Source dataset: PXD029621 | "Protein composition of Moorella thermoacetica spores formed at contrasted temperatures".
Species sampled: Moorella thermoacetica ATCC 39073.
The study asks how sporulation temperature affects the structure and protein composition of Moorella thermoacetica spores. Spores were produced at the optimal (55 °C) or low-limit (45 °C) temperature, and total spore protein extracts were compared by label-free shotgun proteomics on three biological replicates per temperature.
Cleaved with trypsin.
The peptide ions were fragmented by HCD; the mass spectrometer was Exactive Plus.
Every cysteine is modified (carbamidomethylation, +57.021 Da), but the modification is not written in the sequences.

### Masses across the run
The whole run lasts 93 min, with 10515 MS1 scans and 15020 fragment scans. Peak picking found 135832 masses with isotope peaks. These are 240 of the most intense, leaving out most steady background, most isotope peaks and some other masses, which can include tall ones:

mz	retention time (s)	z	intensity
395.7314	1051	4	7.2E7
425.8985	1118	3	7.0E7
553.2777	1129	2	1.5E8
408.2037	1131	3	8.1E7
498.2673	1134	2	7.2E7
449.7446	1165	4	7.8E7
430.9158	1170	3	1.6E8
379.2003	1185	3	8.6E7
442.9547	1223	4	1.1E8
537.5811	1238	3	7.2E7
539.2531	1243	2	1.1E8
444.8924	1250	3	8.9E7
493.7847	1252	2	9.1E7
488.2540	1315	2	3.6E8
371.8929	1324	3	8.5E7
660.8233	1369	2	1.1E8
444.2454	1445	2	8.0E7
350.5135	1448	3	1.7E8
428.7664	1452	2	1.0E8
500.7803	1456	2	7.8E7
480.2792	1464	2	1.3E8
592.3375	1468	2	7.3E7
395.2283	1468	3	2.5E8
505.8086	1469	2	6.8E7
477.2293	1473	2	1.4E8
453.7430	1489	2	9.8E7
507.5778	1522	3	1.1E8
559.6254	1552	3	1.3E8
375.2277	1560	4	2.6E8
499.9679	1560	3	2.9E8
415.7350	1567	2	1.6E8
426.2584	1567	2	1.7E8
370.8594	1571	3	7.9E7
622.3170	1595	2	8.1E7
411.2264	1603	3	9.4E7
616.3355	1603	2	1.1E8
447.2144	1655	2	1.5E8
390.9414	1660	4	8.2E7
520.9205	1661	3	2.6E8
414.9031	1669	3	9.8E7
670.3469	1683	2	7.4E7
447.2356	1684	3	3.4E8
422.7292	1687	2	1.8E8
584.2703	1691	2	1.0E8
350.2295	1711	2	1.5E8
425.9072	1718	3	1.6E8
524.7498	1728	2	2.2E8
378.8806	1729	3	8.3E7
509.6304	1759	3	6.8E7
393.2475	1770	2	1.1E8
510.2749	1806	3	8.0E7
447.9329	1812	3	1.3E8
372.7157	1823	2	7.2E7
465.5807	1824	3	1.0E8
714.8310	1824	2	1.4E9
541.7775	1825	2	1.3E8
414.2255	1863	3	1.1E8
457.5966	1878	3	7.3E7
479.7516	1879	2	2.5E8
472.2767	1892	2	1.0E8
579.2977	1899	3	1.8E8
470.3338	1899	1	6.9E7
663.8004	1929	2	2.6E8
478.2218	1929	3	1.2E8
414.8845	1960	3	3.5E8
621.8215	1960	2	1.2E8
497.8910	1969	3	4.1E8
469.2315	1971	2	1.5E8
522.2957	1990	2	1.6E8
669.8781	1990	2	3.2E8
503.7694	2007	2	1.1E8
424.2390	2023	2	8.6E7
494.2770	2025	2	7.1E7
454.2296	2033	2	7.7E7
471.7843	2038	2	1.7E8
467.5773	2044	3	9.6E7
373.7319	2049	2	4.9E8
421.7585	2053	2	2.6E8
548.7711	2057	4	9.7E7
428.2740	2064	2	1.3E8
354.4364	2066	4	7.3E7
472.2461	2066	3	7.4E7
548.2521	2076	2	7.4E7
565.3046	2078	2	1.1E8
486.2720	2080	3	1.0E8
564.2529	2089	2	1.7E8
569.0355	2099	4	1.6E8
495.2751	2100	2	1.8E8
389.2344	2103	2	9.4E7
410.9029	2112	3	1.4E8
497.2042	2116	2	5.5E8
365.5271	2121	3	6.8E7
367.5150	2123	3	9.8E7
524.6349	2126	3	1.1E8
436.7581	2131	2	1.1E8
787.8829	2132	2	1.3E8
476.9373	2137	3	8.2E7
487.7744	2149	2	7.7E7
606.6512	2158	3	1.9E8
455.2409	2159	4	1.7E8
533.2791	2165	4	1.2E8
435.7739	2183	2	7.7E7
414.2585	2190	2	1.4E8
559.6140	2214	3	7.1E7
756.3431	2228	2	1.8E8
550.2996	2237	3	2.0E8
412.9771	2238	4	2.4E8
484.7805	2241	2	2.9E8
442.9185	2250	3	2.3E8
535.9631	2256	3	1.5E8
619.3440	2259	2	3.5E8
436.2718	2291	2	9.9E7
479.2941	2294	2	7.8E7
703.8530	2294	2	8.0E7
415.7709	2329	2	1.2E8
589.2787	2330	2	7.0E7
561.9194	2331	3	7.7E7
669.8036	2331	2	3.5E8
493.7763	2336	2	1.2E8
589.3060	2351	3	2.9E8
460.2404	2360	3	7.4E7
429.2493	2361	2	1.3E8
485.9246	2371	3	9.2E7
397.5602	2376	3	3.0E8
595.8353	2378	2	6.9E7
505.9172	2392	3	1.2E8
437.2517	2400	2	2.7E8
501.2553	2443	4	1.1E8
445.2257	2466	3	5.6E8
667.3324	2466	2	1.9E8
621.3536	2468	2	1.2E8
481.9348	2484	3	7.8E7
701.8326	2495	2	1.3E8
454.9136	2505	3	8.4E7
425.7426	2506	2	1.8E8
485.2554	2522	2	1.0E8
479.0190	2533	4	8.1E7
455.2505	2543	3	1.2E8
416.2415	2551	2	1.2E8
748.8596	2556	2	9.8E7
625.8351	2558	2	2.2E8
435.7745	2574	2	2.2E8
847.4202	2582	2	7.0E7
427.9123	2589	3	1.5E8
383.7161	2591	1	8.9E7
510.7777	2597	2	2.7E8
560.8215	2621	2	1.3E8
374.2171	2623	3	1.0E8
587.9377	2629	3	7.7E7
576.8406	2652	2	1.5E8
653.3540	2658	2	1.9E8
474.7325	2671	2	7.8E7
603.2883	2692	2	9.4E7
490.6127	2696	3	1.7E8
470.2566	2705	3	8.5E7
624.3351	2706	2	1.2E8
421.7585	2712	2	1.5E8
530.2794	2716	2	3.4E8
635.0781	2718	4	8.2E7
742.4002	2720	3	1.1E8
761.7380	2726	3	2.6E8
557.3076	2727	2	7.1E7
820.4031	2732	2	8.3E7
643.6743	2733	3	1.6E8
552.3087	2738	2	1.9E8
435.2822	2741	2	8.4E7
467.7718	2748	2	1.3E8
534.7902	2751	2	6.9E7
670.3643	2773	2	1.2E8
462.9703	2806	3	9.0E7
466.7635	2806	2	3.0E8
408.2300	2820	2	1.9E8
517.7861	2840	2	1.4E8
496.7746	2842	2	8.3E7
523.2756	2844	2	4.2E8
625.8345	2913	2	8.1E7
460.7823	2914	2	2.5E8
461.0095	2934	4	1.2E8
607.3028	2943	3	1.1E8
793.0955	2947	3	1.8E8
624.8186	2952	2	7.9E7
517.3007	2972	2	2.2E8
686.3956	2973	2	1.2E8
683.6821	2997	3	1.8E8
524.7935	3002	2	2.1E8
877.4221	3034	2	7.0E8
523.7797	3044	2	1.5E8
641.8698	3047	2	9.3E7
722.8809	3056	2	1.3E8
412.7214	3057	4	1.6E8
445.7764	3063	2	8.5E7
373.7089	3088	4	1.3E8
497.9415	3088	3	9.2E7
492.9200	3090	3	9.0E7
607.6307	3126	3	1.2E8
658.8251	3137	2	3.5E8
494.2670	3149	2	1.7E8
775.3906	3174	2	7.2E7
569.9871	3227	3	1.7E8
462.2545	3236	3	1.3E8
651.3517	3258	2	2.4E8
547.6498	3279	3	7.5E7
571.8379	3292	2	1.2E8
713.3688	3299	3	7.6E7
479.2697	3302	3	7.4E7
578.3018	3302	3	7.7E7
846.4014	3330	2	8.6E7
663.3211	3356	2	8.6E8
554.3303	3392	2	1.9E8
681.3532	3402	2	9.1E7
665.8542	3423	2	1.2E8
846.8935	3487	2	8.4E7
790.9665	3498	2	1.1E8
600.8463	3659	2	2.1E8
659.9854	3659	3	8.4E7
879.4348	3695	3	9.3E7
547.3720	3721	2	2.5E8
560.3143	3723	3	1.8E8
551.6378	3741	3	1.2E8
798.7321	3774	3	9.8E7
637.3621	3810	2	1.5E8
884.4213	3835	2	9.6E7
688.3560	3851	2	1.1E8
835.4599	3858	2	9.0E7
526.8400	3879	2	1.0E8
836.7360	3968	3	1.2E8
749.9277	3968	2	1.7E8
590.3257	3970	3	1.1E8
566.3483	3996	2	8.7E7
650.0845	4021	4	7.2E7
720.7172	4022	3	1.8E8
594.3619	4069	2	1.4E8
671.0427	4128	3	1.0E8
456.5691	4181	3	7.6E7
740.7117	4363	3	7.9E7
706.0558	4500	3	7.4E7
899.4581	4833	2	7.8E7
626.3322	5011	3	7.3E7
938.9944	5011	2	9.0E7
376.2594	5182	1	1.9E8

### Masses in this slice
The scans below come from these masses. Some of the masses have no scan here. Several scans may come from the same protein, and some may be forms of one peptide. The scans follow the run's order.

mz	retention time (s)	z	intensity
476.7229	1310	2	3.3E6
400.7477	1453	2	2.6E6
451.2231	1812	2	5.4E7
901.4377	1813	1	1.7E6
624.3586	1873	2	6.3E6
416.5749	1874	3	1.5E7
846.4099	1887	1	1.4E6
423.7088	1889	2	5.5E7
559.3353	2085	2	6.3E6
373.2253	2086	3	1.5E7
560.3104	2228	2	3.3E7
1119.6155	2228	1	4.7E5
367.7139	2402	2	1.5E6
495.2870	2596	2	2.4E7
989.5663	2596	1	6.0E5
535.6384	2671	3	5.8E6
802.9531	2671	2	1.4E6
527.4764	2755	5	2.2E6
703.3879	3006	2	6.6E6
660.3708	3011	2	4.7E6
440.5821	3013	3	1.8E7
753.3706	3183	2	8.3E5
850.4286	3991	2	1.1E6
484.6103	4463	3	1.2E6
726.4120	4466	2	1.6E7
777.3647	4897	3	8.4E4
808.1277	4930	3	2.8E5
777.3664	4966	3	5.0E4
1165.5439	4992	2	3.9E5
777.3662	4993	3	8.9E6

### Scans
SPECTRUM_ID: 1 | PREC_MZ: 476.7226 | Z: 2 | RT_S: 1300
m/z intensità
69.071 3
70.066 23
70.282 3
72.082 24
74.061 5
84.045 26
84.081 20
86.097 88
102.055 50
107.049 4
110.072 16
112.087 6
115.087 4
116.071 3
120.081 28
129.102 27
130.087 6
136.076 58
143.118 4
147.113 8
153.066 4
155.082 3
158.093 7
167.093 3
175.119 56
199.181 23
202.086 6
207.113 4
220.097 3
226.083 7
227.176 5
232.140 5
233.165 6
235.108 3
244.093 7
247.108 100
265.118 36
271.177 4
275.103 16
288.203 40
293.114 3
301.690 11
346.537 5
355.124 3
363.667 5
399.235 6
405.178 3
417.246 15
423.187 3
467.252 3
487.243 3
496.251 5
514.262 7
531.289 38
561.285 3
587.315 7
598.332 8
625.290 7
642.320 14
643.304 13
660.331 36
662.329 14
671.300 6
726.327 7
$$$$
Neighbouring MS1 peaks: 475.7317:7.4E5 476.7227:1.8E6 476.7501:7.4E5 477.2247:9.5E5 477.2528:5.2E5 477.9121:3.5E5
Assigned peaks: 84.05 imm(E-H2O); 86.10 imm(L/I); 102.06 a1; 112.09 imm(R-NH3); 136.08 imm(Y); 158.09 y1-NH3; 175.12 y1; 226.08 int. EN-H2O; 244.09 int. EN; 265.12 a2; 271.18 y2-NH3; 275.10 b2-H2O; 288.20 y2; 293.11 b2; 399.24 y3-H2O; 417.25 y3; 514.26 y4-NH3; 531.29 y4; 642.32 y5-H2O; 643.30 y5-NH3; 660.33 y5
Top hit: EYENEIR - 0.99

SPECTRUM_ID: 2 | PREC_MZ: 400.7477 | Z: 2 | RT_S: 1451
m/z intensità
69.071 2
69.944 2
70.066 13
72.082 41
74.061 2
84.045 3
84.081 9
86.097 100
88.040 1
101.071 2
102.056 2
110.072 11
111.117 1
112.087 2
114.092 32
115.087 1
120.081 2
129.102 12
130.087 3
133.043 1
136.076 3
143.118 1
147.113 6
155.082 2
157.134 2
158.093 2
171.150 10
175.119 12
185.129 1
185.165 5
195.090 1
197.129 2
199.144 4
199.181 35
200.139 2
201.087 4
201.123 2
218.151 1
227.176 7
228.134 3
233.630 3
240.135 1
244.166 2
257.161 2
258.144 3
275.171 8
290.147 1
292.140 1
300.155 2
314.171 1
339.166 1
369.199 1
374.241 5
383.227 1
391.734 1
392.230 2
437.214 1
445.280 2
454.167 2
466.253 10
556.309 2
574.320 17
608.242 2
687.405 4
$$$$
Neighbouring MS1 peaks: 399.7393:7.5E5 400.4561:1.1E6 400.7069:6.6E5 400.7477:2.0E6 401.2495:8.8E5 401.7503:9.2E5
Assigned peaks: 72.08 imm(V); 84.05 imm(E-H2O); 84.08 imm(K-NH3); 86.10 imm(L/I); 102.06 imm(E); 129.10 y1-H2O; 130.09 y1-NH3; 147.11 y1; 199.18 a2; 200.14 y2-H2O; 201.09 int. EA; 201.12 y2-NH3; 218.15 y2; 227.18 b2; 228.13 int. AVG; 257.16 y3-H2O; 258.14 y3-NH3; 275.17 y3; 300.16 int. EAV; 314.17 int. IEA; 374.24 y4; 392.23 precursor-NH3^2; 445.28 y5; 556.31 y6-H2O; 574.32 y6; 687.41 y7
Top hit: LIEAVGAK - 0.98

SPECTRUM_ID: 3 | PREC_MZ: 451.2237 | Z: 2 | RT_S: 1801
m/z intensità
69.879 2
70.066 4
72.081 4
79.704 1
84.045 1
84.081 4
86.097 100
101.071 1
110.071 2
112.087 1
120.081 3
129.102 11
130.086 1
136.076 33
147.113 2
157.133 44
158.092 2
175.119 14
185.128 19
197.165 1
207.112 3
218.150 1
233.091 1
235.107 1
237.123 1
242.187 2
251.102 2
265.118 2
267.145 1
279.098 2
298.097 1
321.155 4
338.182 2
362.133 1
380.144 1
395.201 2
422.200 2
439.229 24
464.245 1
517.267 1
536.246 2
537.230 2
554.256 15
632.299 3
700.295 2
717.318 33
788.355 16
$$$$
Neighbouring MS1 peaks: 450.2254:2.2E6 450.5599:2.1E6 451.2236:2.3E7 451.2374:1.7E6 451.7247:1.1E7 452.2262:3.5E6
Assigned peaks: 86.10 imm(L/I); 112.09 imm(R-NH3); 136.08 imm(Y); 157.13 a2; 158.09 y1-NH3; 175.12 y1; 185.13 b2; 207.11 int. AY-CO; 235.11 int. AY; 237.12 int. TY-CO; 251.10 int. YD-CO; 265.12 int. TY; 279.10 int. YD; 321.16 y2-NH3; 338.18 y2; 362.13 int. YDT-H2O; 380.14 int. YDT; 422.20 y3-NH3; 439.23 y3; 536.25 y4-H2O; 537.23 y4-NH3; 554.26 y4; 700.30 y5-NH3; 717.32 y5; 788.36 y6
Top hit: LAYDTYR - 0.99

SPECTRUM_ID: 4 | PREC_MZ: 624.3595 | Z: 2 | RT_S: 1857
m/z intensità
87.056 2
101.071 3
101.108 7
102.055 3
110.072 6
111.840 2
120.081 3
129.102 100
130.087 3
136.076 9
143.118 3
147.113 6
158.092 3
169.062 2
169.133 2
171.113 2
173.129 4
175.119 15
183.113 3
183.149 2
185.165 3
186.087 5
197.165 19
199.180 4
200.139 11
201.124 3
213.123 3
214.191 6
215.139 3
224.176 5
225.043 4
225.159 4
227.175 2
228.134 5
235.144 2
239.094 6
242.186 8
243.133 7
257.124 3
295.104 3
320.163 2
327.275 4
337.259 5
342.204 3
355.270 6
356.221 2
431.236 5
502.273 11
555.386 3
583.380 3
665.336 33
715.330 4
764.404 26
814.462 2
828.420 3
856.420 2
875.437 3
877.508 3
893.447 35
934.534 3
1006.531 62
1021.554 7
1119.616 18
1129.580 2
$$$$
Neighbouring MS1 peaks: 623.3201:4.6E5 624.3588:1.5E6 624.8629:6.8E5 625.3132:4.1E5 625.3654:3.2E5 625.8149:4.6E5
Assigned peaks: 87.06 imm(N); 101.11 a1; 102.06 imm(E); 136.08 imm(Y); 158.09 y1-NH3; 175.12 y1; 186.09 int. AN; 199.18 int. II-CO; 214.19 a2; 215.14 int. IE-CO; 224.18 b2-H2O; 225.16 b2-NH3; 227.18 int. II; 242.19 b2; 243.13 int. IE; 257.12 int. AAN; 327.28 a3; 337.26 b3-H2O; 342.20 int. IEV; 355.27 b3; 431.24 y4; 502.27 y5; 555.39 a5; 583.38 b5; 665.34 y6; 764.40 y7; 875.44 y8-H2O; 893.45 y8; 1006.53 y9; 1119.62 y10
Top hit: KIIEVYAANAR - 0.99

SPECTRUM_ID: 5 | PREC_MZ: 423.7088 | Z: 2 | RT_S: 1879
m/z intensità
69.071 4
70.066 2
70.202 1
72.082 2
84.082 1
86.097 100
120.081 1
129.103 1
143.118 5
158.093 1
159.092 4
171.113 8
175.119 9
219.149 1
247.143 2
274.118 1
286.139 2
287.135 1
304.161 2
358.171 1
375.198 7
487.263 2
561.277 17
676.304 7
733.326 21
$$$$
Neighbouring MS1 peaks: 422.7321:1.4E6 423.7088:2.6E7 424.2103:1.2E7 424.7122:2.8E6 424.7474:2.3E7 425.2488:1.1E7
Assigned peaks: 86.10 imm(L/I); 143.12 a2; 158.09 y1-NH3; 159.09 imm(W); 171.11 b2; 175.12 y1; 286.14 b3; 287.14 y2-NH3; 304.16 y2; 358.17 y3-NH3; 375.20 y3; 561.28 y4; 676.30 y5; 733.33 y6
Top hit: IGDWAER - 0.99

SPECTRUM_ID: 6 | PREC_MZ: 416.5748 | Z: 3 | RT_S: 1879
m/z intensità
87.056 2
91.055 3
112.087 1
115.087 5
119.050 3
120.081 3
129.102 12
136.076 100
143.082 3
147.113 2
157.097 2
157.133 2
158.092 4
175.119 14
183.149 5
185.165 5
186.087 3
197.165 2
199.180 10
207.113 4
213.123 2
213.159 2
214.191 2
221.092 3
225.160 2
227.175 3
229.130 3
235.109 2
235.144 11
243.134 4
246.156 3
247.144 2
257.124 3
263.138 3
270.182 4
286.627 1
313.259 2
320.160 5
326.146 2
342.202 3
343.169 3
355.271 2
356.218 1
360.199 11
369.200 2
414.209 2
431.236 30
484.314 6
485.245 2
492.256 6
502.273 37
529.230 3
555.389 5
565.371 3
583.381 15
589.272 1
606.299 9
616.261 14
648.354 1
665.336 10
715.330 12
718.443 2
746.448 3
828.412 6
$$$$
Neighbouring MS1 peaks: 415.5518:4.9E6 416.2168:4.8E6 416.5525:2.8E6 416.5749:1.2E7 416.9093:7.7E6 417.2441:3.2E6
Same neutral mass as scan 4, at another charge and at about the same time. The peaks in common include scan 4's b3, b5, y1, y4, y5 and y6.
Assigned peaks: 87.06 imm(N); 112.09 imm(R-NH3); 115.09 int. AA-CO; 136.08 imm(Y); 143.08 int. AA; 158.09 y1-NH3; 175.12 y1; 186.09 int. AN; 199.18 int. II-CO; 207.11 int. YA-CO; 214.19 a2; 225.16 b2-NH3; 227.18 int. II; 229.13 y2-NH3; 235.11 int. YA; 235.14 int. VY-CO; 243.13 int. IE; 246.16 y2; 257.12 int. AAN; 263.14 int. VY; 342.20 int. IEV; 343.17 y3-NH3; 355.27 b3; 356.22 int. IIE; 360.20 y3; 414.21 y4-NH3; 431.24 y4; 484.31 b4; 485.25 y5-NH3; 502.27 y5; 555.39 a5; 565.37 b5-H2O; 583.38 b5; 665.34 y6; 746.45 b6
Top hit: KIIEVYAANAR - 0.99

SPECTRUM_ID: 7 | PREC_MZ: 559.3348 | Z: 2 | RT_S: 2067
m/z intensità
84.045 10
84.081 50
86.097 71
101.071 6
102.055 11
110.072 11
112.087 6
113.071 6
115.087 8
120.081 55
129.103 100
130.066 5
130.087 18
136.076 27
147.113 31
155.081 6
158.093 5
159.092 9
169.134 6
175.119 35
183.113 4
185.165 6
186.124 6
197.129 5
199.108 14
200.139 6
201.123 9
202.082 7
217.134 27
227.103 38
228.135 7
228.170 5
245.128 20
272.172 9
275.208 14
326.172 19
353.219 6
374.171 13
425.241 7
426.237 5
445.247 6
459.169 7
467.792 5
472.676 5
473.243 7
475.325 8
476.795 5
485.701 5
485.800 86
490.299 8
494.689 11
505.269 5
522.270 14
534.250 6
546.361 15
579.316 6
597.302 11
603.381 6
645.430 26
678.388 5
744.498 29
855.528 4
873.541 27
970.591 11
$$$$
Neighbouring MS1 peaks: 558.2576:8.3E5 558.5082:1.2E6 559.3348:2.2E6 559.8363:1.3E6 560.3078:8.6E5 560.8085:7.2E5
Assigned peaks: 84.05 imm(E-H2O); 84.08 imm(K-NH3); 102.06 imm(E); 120.08 imm(F); 129.10 y1-H2O; 130.09 y1-NH3; 147.11 y1; 217.13 a2; 245.13 b2; 275.21 y2; 326.17 int. PEV; 374.17 b3; 425.24 int. PEVV; 445.25 a4; 473.24 b4; 475.33 y4; 476.80 y9-H2O^2; 485.80 y9^2; 546.36 y5; 645.43 y6; 744.50 y7; 855.53 y8-H2O; 873.54 y8; 970.59 y9
Top hit: FPEVVATVKK - 0.99

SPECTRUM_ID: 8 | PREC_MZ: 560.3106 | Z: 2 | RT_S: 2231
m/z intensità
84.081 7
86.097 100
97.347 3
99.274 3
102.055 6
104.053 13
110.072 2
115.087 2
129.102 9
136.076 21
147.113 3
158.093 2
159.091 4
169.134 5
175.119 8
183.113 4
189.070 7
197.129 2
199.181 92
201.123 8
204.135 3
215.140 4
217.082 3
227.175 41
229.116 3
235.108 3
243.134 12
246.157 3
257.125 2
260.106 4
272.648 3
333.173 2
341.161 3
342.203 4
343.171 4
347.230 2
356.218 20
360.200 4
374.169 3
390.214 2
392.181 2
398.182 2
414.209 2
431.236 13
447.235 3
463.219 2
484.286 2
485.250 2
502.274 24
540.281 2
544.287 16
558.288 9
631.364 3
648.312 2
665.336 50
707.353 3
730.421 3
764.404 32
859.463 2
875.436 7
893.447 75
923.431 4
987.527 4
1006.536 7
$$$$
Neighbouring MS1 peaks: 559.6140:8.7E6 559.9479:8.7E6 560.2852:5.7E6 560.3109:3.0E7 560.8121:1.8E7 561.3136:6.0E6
Relative to scan 6, the neutral mass is about 128.10 Da lighter. The peaks in common include scan 6's y1, y2, y3, y4, y5 and y6. Moved by the same mass: that scan's b3 to 227.18 (b2 here), b4 to 356.22 (b3 here).
Assigned peaks: 86.10 imm(L/I); 102.06 imm(E); 136.08 imm(Y); 158.09 y1-NH3; 175.12 y1; 199.18 a2; 201.12 int. EV-CO; 215.14 int. IE-CO; 227.18 b2; 229.12 int. EV; 235.11 int. YA; 243.13 int. IE; 246.16 y2; 257.13 int. AAN; 333.17 y6^2; 342.20 int. IEV; 343.17 y3-NH3; 356.22 b3; 360.20 y3; 374.17 int. EVY-H2O; 392.18 int. EVY; 414.21 y4-NH3; 431.24 y4; 463.22 int. EVYA; 485.25 y5-NH3; 502.27 y5; 648.31 y6-NH3; 665.34 y6; 764.40 y7; 875.44 y8-H2O; 893.45 y8; 1006.54 y9
Top hit: IIEVYAANAR - 0.99
Probable second peptide in the scan: AKEASAPVSEYPGWGK (3+, m/z 559.61): 147.11 y1; 204.14 y2; 390.21 y3; 447.24 y4; 544.29 y5; 558.29 b6; 707.35 y6; 923.43 y8

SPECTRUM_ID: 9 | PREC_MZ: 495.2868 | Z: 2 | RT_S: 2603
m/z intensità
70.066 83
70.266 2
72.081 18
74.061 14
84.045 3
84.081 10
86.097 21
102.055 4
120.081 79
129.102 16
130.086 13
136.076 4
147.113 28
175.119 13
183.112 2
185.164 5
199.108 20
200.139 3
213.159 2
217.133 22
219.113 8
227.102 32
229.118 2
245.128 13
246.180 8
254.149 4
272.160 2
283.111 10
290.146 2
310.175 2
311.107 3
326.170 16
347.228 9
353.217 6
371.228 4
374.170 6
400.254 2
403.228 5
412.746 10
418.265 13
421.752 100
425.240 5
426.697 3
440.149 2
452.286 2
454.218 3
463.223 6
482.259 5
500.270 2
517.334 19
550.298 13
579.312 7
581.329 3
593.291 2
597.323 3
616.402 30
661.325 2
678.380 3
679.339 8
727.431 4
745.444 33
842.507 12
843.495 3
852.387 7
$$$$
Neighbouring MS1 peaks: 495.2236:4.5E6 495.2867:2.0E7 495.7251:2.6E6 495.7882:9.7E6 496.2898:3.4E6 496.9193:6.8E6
Relative to scan 7, this peptide measures about 128.10 Da lighter. Recurring here: scan 7's b2, b3 and y1. Moved by the same mass: that scan's y4 to 347.23 (y3 here), y5 to 418.27 (y4 here), y6 to 517.33 (y5 here), y7 to 616.40 (y6 here), y8 to 745.44 (y7 here).
Assigned peaks: 70.07 imm(P); 72.08 imm(V); 74.06 imm(T); 84.05 imm(E-H2O); 84.08 imm(K-NH3); 102.06 imm(E); 120.08 imm(F); 129.10 y1-H2O; 130.09 y1-NH3; 147.11 y1; 199.11 int. PE-CO; 217.13 a2; 227.10 int. PE; 229.12 int. EV; 245.13 b2; 246.18 y2; 254.15 int. VAT-H2O; 272.16 int. VAT; 326.17 int. PEV; 347.23 y3; 371.23 int. VVAT; 374.17 b3; 400.25 y4-H2O; 412.75 y8-H2O^2; 418.27 y4; 421.75 y8^2; 425.24 int. PEVV; 517.33 y5; 597.32 int. PEVVAT; 616.40 y6; 727.43 y7-H2O; 745.44 y7
Top hit: FPEVVATVK - 0.99
Probable second peptide in the scan: M(+15.99)YEFLDR (2+, m/z 495.22): 175.12 y1; 290.15 y2; 311.11 b2; 403.23 y3; 440.15 b3; 550.30 y4; 679.34 y5

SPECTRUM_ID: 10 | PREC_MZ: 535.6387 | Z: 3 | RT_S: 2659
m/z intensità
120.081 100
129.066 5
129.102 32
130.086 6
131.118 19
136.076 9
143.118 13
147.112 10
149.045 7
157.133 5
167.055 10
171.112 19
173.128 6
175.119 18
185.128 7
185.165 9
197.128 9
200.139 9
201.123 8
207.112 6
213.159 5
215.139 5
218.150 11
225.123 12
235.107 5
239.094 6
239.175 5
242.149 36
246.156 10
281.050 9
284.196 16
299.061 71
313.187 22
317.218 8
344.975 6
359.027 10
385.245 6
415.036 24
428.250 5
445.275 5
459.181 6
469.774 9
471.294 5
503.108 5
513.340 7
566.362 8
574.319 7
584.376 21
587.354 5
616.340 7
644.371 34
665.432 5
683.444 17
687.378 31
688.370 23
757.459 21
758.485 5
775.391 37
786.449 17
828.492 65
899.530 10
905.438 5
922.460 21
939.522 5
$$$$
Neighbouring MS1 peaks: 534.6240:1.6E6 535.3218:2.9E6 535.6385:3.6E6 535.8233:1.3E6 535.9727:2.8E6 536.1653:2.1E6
Assigned peaks: 120.08 imm(F); 129.10 y1-H2O; 130.09 y1-NH3; 147.11 y1; 200.14 b2; 201.12 y2-NH3; 218.15 y2; 284.20 int. VIA; 317.22 y3; 385.25 int. TVIA; 428.25 y4-NH3; 445.28 y4; 459.18 int. SNEQ; 513.34 b5; 566.36 b6-H2O; 574.32 y5; 584.38 b6; 665.43 b7-H2O; 683.44 b7; 775.39 y7; 899.53 b9-H2O; 905.44 y8-NH3; 922.46 y8
Top hit: AKTVIAVFSNEQVAK - 0.99

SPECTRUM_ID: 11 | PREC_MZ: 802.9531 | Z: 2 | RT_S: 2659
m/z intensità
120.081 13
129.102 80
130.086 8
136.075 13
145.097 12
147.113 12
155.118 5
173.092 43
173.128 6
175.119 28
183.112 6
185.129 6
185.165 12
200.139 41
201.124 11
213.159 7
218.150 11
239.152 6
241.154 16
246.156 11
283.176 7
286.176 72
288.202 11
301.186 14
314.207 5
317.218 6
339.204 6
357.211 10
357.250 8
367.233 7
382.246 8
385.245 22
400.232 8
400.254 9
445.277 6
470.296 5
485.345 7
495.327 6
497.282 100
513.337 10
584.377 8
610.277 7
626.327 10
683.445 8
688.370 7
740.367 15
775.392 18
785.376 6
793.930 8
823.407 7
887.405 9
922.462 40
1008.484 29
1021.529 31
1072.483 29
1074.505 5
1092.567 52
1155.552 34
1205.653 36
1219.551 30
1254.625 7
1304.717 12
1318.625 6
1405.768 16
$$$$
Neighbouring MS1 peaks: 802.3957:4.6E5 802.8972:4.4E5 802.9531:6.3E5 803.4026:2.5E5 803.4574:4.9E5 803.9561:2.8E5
Same neutral mass as scan 10, at another charge and at about the same time. The peaks in common include scan 10's b6, b7, y1, y2, y3, y4, y7 and y8.
Assigned peaks: 120.08 imm(F); 129.10 y1-H2O; 130.09 y1-NH3; 147.11 y1; 183.11 b2-NH3; 200.14 b2; 201.12 y2-NH3; 218.15 y2; 283.18 b3-H2O; 301.19 b3; 314.21 int. TVI; 317.22 y3; 382.25 b4-H2O; 385.25 int. TVIA; 400.25 b4; 445.28 y4; 485.35 a5; 495.33 b5-H2O; 513.34 b5; 584.38 b6; 683.45 b7; 775.39 y7; 922.46 y8; 1021.53 y9; 1092.57 y10; 1205.65 y11; 1304.72 y12; 1405.77 y13
Top hit: AKTVIAVFSNEQVAK - 0.99

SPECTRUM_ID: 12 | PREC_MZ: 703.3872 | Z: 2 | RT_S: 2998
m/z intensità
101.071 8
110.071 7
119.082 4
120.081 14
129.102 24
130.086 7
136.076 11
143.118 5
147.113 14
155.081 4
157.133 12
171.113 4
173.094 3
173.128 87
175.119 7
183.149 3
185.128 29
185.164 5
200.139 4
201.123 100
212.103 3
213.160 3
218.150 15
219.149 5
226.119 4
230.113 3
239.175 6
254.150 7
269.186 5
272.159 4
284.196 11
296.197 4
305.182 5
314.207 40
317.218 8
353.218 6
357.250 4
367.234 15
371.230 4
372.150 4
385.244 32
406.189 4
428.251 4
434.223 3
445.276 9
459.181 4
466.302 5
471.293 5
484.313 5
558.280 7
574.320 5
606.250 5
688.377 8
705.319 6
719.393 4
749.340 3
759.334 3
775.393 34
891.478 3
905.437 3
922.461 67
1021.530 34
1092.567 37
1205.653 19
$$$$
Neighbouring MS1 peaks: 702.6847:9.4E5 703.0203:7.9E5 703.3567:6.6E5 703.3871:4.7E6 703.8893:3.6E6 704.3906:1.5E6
Against scan 11, the neutral mass is about 199.13 Da lighter. Shared peaks include that scan's y2, y3, y4, y7, y8, y9, y10 and y11. Shifted by that mass: that scan's b4 to 201.12 (b2 here), b5 to 314.21 (b3 here), b6 to 385.24 (b4 here), b7 to 484.31 (b5 here).
Assigned peaks: 101.07 imm(Q); 120.08 imm(F); 129.10 y1-H2O; 130.09 y1-NH3; 143.12 int. AV-CO; 147.11 y1; 157.13 int. IA-CO; 171.11 int. AV; 173.13 a2; 185.13 int. IA; 185.16 int. VI-CO; 200.14 y2-H2O; 201.12 b2; 213.16 int. VI; 218.15 y2; 284.20 int. VIA; 296.20 b3-H2O; 314.21 b3; 317.22 y3; 357.25 a4; 367.23 b4-H2O; 372.15 int. NEQ; 385.24 b4; 428.25 y4-NH3; 445.28 y4; 459.18 int. SNEQ; 466.30 b5-H2O; 484.31 b5; 574.32 y5; 775.39 y7; 905.44 y8-NH3; 922.46 y8; 1021.53 y9; 1092.57 y10; 1205.65 y11
Top hit: TVIAVFSNEQVAK - 0.99

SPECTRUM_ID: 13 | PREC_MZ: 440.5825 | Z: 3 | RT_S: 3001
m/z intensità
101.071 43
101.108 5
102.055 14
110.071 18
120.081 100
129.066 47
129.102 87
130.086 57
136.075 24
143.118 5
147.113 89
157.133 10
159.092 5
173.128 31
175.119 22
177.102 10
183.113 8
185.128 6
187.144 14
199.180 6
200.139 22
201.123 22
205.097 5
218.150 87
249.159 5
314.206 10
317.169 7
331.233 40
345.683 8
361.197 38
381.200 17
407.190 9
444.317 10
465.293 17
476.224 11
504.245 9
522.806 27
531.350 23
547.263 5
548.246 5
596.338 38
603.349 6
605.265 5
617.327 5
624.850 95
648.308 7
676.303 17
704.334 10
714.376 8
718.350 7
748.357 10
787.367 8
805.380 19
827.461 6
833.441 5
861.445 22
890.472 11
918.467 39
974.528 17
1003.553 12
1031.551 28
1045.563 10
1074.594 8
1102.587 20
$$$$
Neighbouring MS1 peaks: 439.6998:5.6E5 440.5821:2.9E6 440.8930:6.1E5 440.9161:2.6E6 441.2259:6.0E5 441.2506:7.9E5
Assigned peaks: 101.07 a2; 101.11 imm(K); 102.06 imm(E); 120.08 imm(F); 129.07 b2; 129.10 y1-H2O; 130.09 y1-NH3; 147.11 y1; 157.13 int. LA-CO; 177.10 int. GF-CO; 185.13 int. LA; 200.14 y2-H2O; 201.12 y2-NH3; 205.10 int. GF; 218.15 y2; 314.21 y3-NH3; 331.23 y3; 444.32 y4; 465.29 y8^2; 522.81 y9^2; 531.35 y5; 547.26 b5; 548.25 int. FDRE; 596.34 y10^2; 624.85 y11^2; 648.31 a6; 676.30 b6; 1074.59 a10; 1102.59 b10
Top hit: AGFDREISILAK - 0.99
Probable second peptide in the scan: KYDPLEVDWR (3+, m/z 440.89): 175.12 y1; 361.20 y2; 407.19 b3; 476.22 y3; 504.25 b4; 617.33 b5; 704.33 y5

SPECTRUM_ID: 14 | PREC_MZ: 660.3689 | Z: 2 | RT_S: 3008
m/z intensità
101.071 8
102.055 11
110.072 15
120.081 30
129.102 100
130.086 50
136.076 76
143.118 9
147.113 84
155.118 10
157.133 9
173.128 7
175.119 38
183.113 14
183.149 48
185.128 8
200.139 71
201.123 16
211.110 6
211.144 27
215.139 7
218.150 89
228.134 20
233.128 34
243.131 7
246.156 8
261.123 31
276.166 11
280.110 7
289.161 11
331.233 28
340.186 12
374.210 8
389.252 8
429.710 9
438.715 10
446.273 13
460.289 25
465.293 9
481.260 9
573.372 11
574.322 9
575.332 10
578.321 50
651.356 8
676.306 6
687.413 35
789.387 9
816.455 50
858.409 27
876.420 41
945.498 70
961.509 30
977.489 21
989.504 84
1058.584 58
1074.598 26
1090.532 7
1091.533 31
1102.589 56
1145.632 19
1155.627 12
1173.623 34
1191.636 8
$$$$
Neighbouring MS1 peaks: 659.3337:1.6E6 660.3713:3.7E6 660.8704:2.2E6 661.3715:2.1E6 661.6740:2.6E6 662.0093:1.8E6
Same neutral mass as scan 13, in a different charge state and at about the same time. Shared peaks include scan 13's b6, b10, y1, y2, y3 and y8^2.
Assigned peaks: 101.07 a2; 102.06 imm(E); 120.08 imm(F); 129.10 y1-H2O; 130.09 y1-NH3; 147.11 y1; 200.14 y2-H2O; 201.12 y2-NH3; 218.15 y2; 331.23 y3; 429.71 b8-H2O^2; 438.72 b8^2; 465.29 y8^2; 676.31 b6; 789.39 b7; 858.41 b8-H2O; 876.42 b8; 961.51 a9; 989.50 b9; 1074.60 a10; 1102.59 b10; 1145.63 a11; 1173.62 b11
Top hit: AGFDREISILAK - 0.99
Probable second peptide in the scan: NLNCELQSLAR (2+, m/z 659.33): 175.12 y1; 228.13 b2; 246.16 y2; 446.27 y4; 687.41 y6; 816.46 y7; 1090.53 y9

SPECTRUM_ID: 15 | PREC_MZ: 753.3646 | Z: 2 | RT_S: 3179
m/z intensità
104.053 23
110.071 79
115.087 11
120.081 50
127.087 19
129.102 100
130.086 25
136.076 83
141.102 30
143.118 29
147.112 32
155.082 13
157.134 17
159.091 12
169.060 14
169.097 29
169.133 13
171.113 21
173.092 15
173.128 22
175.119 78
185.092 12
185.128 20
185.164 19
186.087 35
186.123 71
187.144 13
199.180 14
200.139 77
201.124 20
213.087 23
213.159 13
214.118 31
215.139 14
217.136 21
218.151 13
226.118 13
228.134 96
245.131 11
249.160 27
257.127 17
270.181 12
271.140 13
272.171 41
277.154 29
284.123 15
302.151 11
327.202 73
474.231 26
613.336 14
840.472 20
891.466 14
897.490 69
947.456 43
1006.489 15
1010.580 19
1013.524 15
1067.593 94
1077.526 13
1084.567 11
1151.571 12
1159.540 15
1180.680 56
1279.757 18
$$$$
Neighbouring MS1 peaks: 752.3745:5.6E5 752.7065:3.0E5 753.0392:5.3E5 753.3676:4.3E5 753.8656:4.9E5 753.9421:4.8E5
Assigned peaks: 104.05 imm(M); 169.06 b2-NH3; 175.12 y1; 186.09 b2; 257.13 b3; 891.47 y7; 1006.49 y8; 1013.52 y9-CH4SO; 1077.53 y9; 1084.57 y10-CH4SO
Top hit: GQATAADVM(+15.99)ELIDR - 0.90

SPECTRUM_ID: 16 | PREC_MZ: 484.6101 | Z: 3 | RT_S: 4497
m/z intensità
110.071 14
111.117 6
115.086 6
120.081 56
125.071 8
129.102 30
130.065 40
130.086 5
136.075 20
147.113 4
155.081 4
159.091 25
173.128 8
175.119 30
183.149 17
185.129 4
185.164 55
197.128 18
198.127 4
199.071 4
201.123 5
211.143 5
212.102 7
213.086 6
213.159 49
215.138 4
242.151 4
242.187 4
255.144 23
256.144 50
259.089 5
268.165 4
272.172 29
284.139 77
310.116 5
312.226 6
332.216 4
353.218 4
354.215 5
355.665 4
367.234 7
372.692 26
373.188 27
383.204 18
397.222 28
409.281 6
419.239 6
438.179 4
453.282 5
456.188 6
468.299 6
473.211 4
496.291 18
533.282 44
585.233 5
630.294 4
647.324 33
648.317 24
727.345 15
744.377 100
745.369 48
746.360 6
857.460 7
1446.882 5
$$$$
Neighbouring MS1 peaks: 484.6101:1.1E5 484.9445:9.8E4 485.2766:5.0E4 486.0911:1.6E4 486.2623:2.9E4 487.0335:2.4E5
Assigned peaks: 120.08 imm(F); 159.09 imm(W); 175.12 y1; 183.15 int. LP-CO; 185.16 a2; 197.13 int. VP; 211.14 int. LP; 212.10 int. PN; 213.16 b2; 255.14 y2-NH3; 256.14 int. PW-CO; 272.17 y2; 284.14 int. PW; 312.23 b3; 372.69 y6^2; 383.20 int. VPW; 397.22 int. PWL; 409.28 b4; 419.24 y3; 473.21 int. PNNF; 496.29 int. IVPW; 533.28 y4; 630.29 y5-NH3; 647.32 y5; 727.35 y6-NH3; 744.38 y6; 857.46 y7
Top hit: VIVPWLPNNFPR - 0.99

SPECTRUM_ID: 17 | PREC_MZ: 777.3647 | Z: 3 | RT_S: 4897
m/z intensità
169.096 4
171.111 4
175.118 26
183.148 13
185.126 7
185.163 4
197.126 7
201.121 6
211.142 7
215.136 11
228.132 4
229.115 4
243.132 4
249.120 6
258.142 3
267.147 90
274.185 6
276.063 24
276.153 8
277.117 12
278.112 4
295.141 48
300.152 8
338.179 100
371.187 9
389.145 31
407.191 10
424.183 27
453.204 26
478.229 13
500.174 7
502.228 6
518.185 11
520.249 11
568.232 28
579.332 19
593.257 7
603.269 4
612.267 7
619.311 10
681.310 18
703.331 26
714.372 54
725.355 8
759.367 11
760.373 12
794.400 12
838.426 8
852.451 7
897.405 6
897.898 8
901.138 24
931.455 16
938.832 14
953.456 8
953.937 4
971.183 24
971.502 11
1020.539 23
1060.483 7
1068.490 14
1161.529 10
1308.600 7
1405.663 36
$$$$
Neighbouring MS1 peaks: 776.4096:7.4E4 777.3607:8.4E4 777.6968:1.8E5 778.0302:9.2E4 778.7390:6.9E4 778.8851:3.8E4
Assigned peaks: 175.12 y1; 183.15 int. LP-CO; 201.12 int. DL-CO; 211.14 int. LP; 215.14 int. EL-CO; 229.12 int. DL; 243.13 int. EL; 249.12 int. FT; 267.15 a2; 276.06 int. CD; 277.12 int. FE; 295.14 b2; 338.18 y2; 389.15 int. LCD; 424.18 b3; 453.20 y3; 502.23 int. LCDL; 518.19 int. ELCD; 568.23 y4; 681.31 y5; 703.33 y11^2; 725.36 int. PFTEHL; 794.40 y6; 897.41 y14^2; 897.90 y14^2+i; 931.46 y7; 953.94 y15^2; 1308.60 y10; 1405.66 y11
Top hit: FFELCDLPFTEHLIDDYR - 0.99

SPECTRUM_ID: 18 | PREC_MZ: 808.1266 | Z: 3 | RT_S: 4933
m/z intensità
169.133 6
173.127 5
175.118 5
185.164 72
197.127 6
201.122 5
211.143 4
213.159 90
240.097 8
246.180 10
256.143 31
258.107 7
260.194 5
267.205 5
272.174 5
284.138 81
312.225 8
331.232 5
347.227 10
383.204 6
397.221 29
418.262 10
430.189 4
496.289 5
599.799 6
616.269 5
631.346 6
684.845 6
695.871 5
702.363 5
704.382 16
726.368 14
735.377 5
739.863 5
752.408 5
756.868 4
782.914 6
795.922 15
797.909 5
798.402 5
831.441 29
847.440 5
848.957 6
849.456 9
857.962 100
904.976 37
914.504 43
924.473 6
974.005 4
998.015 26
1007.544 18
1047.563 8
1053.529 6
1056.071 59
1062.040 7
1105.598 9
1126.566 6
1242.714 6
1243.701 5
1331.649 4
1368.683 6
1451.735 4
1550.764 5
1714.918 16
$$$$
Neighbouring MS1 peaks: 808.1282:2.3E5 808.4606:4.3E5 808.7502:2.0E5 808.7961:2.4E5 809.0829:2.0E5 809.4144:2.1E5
Relative to scan 16, this peptide measures about 970.55 Da heavier. Shared peaks include that scan's b2 and b3. Shifted by that mass, divided by the ion's charge: that scan's y2 to 1242.71 (y11 here), y6 to 1714.92 (y15 here), y6^2 to 857.96 (y15^2 here).
Assigned peaks: 169.13 int. VP-CO; 185.16 a2; 197.13 int. VP; 201.12 y4-NH3^2; 211.14 int. LP; 213.16 b2; 246.18 y2; 256.14 int. PW-CO; 284.14 int. PW; 312.23 b3; 347.23 y3; 383.20 int. VPW; 397.22 int. PWL; 418.26 y4; 496.29 int. IVPW; 704.38 y18^3; 726.37 int. PNNFPR; 752.41 y13^2; 848.96 y15-H2O^2; 849.46 y15-NH3^2; 857.96 y15^2; 914.50 y16^2; 1007.54 y17^2; 1047.56 y18-NH3^2; 1056.07 y18^2; 1105.60 y19^2; 1242.71 y11; 1714.92 y15
Top hit: VIVPWLPNNFPRFPEVVATVK - 0.99

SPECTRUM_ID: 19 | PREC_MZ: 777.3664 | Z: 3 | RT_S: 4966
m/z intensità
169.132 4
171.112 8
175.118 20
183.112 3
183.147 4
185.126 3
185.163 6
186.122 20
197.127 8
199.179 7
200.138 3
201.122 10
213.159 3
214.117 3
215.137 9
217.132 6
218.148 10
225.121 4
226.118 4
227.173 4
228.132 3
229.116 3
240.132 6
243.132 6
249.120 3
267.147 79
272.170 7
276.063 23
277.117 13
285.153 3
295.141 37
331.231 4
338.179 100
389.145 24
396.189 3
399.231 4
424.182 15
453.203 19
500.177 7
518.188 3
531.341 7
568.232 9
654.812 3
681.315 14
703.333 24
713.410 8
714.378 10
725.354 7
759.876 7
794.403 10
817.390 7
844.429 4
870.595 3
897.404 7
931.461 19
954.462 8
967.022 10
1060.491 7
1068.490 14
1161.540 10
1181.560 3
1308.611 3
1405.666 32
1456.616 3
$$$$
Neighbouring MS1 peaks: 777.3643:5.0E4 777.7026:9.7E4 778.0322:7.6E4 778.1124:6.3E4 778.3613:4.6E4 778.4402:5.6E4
Same precursor as scan 17. Shared peaks include that scan's y4, y5, y6, y7, y10, y11, y11^2 and y14^2.
Assigned peaks: 175.12 y1; 199.18 int. LI-CO; 201.12 int. DL-CO; 215.14 int. EL-CO; 225.12 int. EL-H2O; 227.17 int. LI; 229.12 int. DL; 243.13 int. EL; 249.12 int. FT; 267.15 a2; 276.06 int. CD; 277.12 int. FE; 295.14 b2; 338.18 y2; 389.15 int. LCD; 396.19 a3; 424.18 b3; 453.20 y3; 518.19 int. ELCD; 568.23 y4; 654.81 y10^2; 681.32 y5; 703.33 y11^2; 725.35 int. PFTEHL; 759.88 y12^2; 794.40 y6; 817.39 y13^2; 897.40 y14^2; 931.46 y7; 1060.49 y8; 1161.54 y9; 1308.61 y10; 1405.67 y11
Top hit: FFELCDLPFTEHLIDDYR - 0.99

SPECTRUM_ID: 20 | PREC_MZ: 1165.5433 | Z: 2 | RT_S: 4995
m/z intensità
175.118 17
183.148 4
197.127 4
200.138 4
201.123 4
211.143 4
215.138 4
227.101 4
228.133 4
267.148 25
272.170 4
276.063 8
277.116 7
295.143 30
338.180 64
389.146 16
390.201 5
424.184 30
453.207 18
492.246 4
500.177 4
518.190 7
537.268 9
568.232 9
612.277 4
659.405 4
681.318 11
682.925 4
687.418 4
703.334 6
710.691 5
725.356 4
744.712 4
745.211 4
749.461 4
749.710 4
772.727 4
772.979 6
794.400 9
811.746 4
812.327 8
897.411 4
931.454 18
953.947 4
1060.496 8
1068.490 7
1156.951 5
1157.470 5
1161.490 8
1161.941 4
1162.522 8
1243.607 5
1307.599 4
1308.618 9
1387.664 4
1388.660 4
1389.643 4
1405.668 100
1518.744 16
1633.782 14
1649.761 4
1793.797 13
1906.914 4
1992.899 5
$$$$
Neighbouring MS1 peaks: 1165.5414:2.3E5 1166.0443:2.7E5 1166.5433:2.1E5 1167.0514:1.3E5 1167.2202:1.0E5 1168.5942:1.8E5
The same neutral mass as scan 17, in a different charge state, but 2 min later. The peaks in common include that scan's y5, y6, y7, y10, y11, y11^2, y14^2 and y15^2.
Assigned peaks: 175.12 y1; 183.15 int. LP-CO; 211.14 int. LP; 267.15 a2; 276.06 int. CD; 277.12 int. FE; 295.14 b2; 338.18 y2; 389.15 int. LCD; 390.20 int. FEL; 424.18 b3; 453.21 y3; 518.19 int. ELCD; 537.27 b4; 568.23 y4; 612.28 int. PFTEH; 681.32 y5; 703.33 y11^2; 725.36 int. PFTEHL; 794.40 y6; 812.33 b6; 897.41 y14^2; 931.45 y7; 953.95 y15^2; 1060.50 y8; 1308.62 y10; 1387.66 y11-H2O; 1388.66 y11-H2O+i; 1405.67 y11; 1518.74 y12; 1633.78 y13; 1649.76 b13; 1793.80 y14; 1906.91 y15; 1992.90 b16
Top hit: FFELCDLPFTEHLIDDYR - 0.99

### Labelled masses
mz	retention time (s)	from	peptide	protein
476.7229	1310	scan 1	EYENEIR	Heat induced stress protein YflT (Q2RKB4)
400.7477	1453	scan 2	LIEAVGAK	murB
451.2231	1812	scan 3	LAYDTYR	Dissimilatory sulfite reductase beta subunit (Q2RI33)
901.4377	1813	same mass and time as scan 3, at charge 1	LAYDTYR	Dissimilatory sulfite reductase beta subunit (Q2RI33)
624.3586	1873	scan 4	KIIEVYAANAR	Dissimilatory sulfite reductase beta subunit (Q2RI33)
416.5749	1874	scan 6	KIIEVYAANAR	Dissimilatory sulfite reductase beta subunit (Q2RI33)
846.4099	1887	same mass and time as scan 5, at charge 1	IGDWAER	Dissimilatory sulfite reductase beta subunit (Q2RI33)
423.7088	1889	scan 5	IGDWAER	Dissimilatory sulfite reductase beta subunit (Q2RI33)
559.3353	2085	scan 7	FPEVVATVKK	Dissimilatory sulfite reductase beta subunit (Q2RI33)
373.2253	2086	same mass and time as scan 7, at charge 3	FPEVVATVKK	Dissimilatory sulfite reductase beta subunit (Q2RI33)
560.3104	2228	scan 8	IIEVYAANAR	Dissimilatory sulfite reductase beta subunit (Q2RI33)
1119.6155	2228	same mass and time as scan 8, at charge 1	IIEVYAANAR	Dissimilatory sulfite reductase beta subunit (Q2RI33)
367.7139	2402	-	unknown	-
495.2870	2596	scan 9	FPEVVATVK	Dissimilatory sulfite reductase beta subunit (Q2RI33)
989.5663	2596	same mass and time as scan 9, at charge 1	FPEVVATVK	Dissimilatory sulfite reductase beta subunit (Q2RI33)
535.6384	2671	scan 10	AKTVIAVFSNEQVAK	Heat induced stress protein YflT (Q2RKB4)
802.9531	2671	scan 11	AKTVIAVFSNEQVAK	Heat induced stress protein YflT (Q2RKB4)
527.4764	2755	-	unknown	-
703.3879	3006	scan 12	TVIAVFSNEQVAK	Heat induced stress protein YflT (Q2RKB4)
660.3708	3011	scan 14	AGFDREISILAK	Heat induced stress protein YflT (Q2RKB4)
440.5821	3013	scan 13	AGFDREISILAK	Heat induced stress protein YflT (Q2RKB4)
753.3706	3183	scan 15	GQATAADVM(+15.99)ELIDR	murB
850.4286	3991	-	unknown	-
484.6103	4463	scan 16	VIVPWLPNNFPR	Dissimilatory sulfite reductase beta subunit (Q2RI33)
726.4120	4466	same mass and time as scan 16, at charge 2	VIVPWLPNNFPR	Dissimilatory sulfite reductase beta subunit (Q2RI33)
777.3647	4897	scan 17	FFELCDLPFTEHLIDDYR	Dissimilatory sulfite reductase beta subunit (Q2RI33)
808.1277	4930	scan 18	VIVPWLPNNFPRFPEVVATVK	Dissimilatory sulfite reductase beta subunit (Q2RI33)
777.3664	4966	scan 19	FFELCDLPFTEHLIDDYR	Dissimilatory sulfite reductase beta subunit (Q2RI33)
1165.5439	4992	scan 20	FFELCDLPFTEHLIDDYR	Dissimilatory sulfite reductase beta subunit (Q2RI33)
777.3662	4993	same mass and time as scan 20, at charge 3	FFELCDLPFTEHLIDDYR	Dissimilatory sulfite reductase beta subunit (Q2RI33)

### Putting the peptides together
- Scans 1, 10, 11, 12, 13 and 14: 4 peptides of Heat induced stress protein YflT (Moth_0807, Q2RKB4). These scans cover residues 2-16, 25-36 and 123-129 of its 162 residues.
- Scans 2 and 15: 2 peptides of UDP-N-acetylenolpyruvoylglucosamine reductase (murB, Q2RK77). These scans cover residues 237-244 and 265-278 of its 302 residues.
- Scans 3, 4, 5, 6, 7, 8, 9, 16, 17, 18, 19 and 20: 9 peptides of Dissimilatory sulfite reductase beta subunit (Moth_1600, Q2RI33). These scans cover residues 300-331, 336-342 and 348-372 of its 395 residues.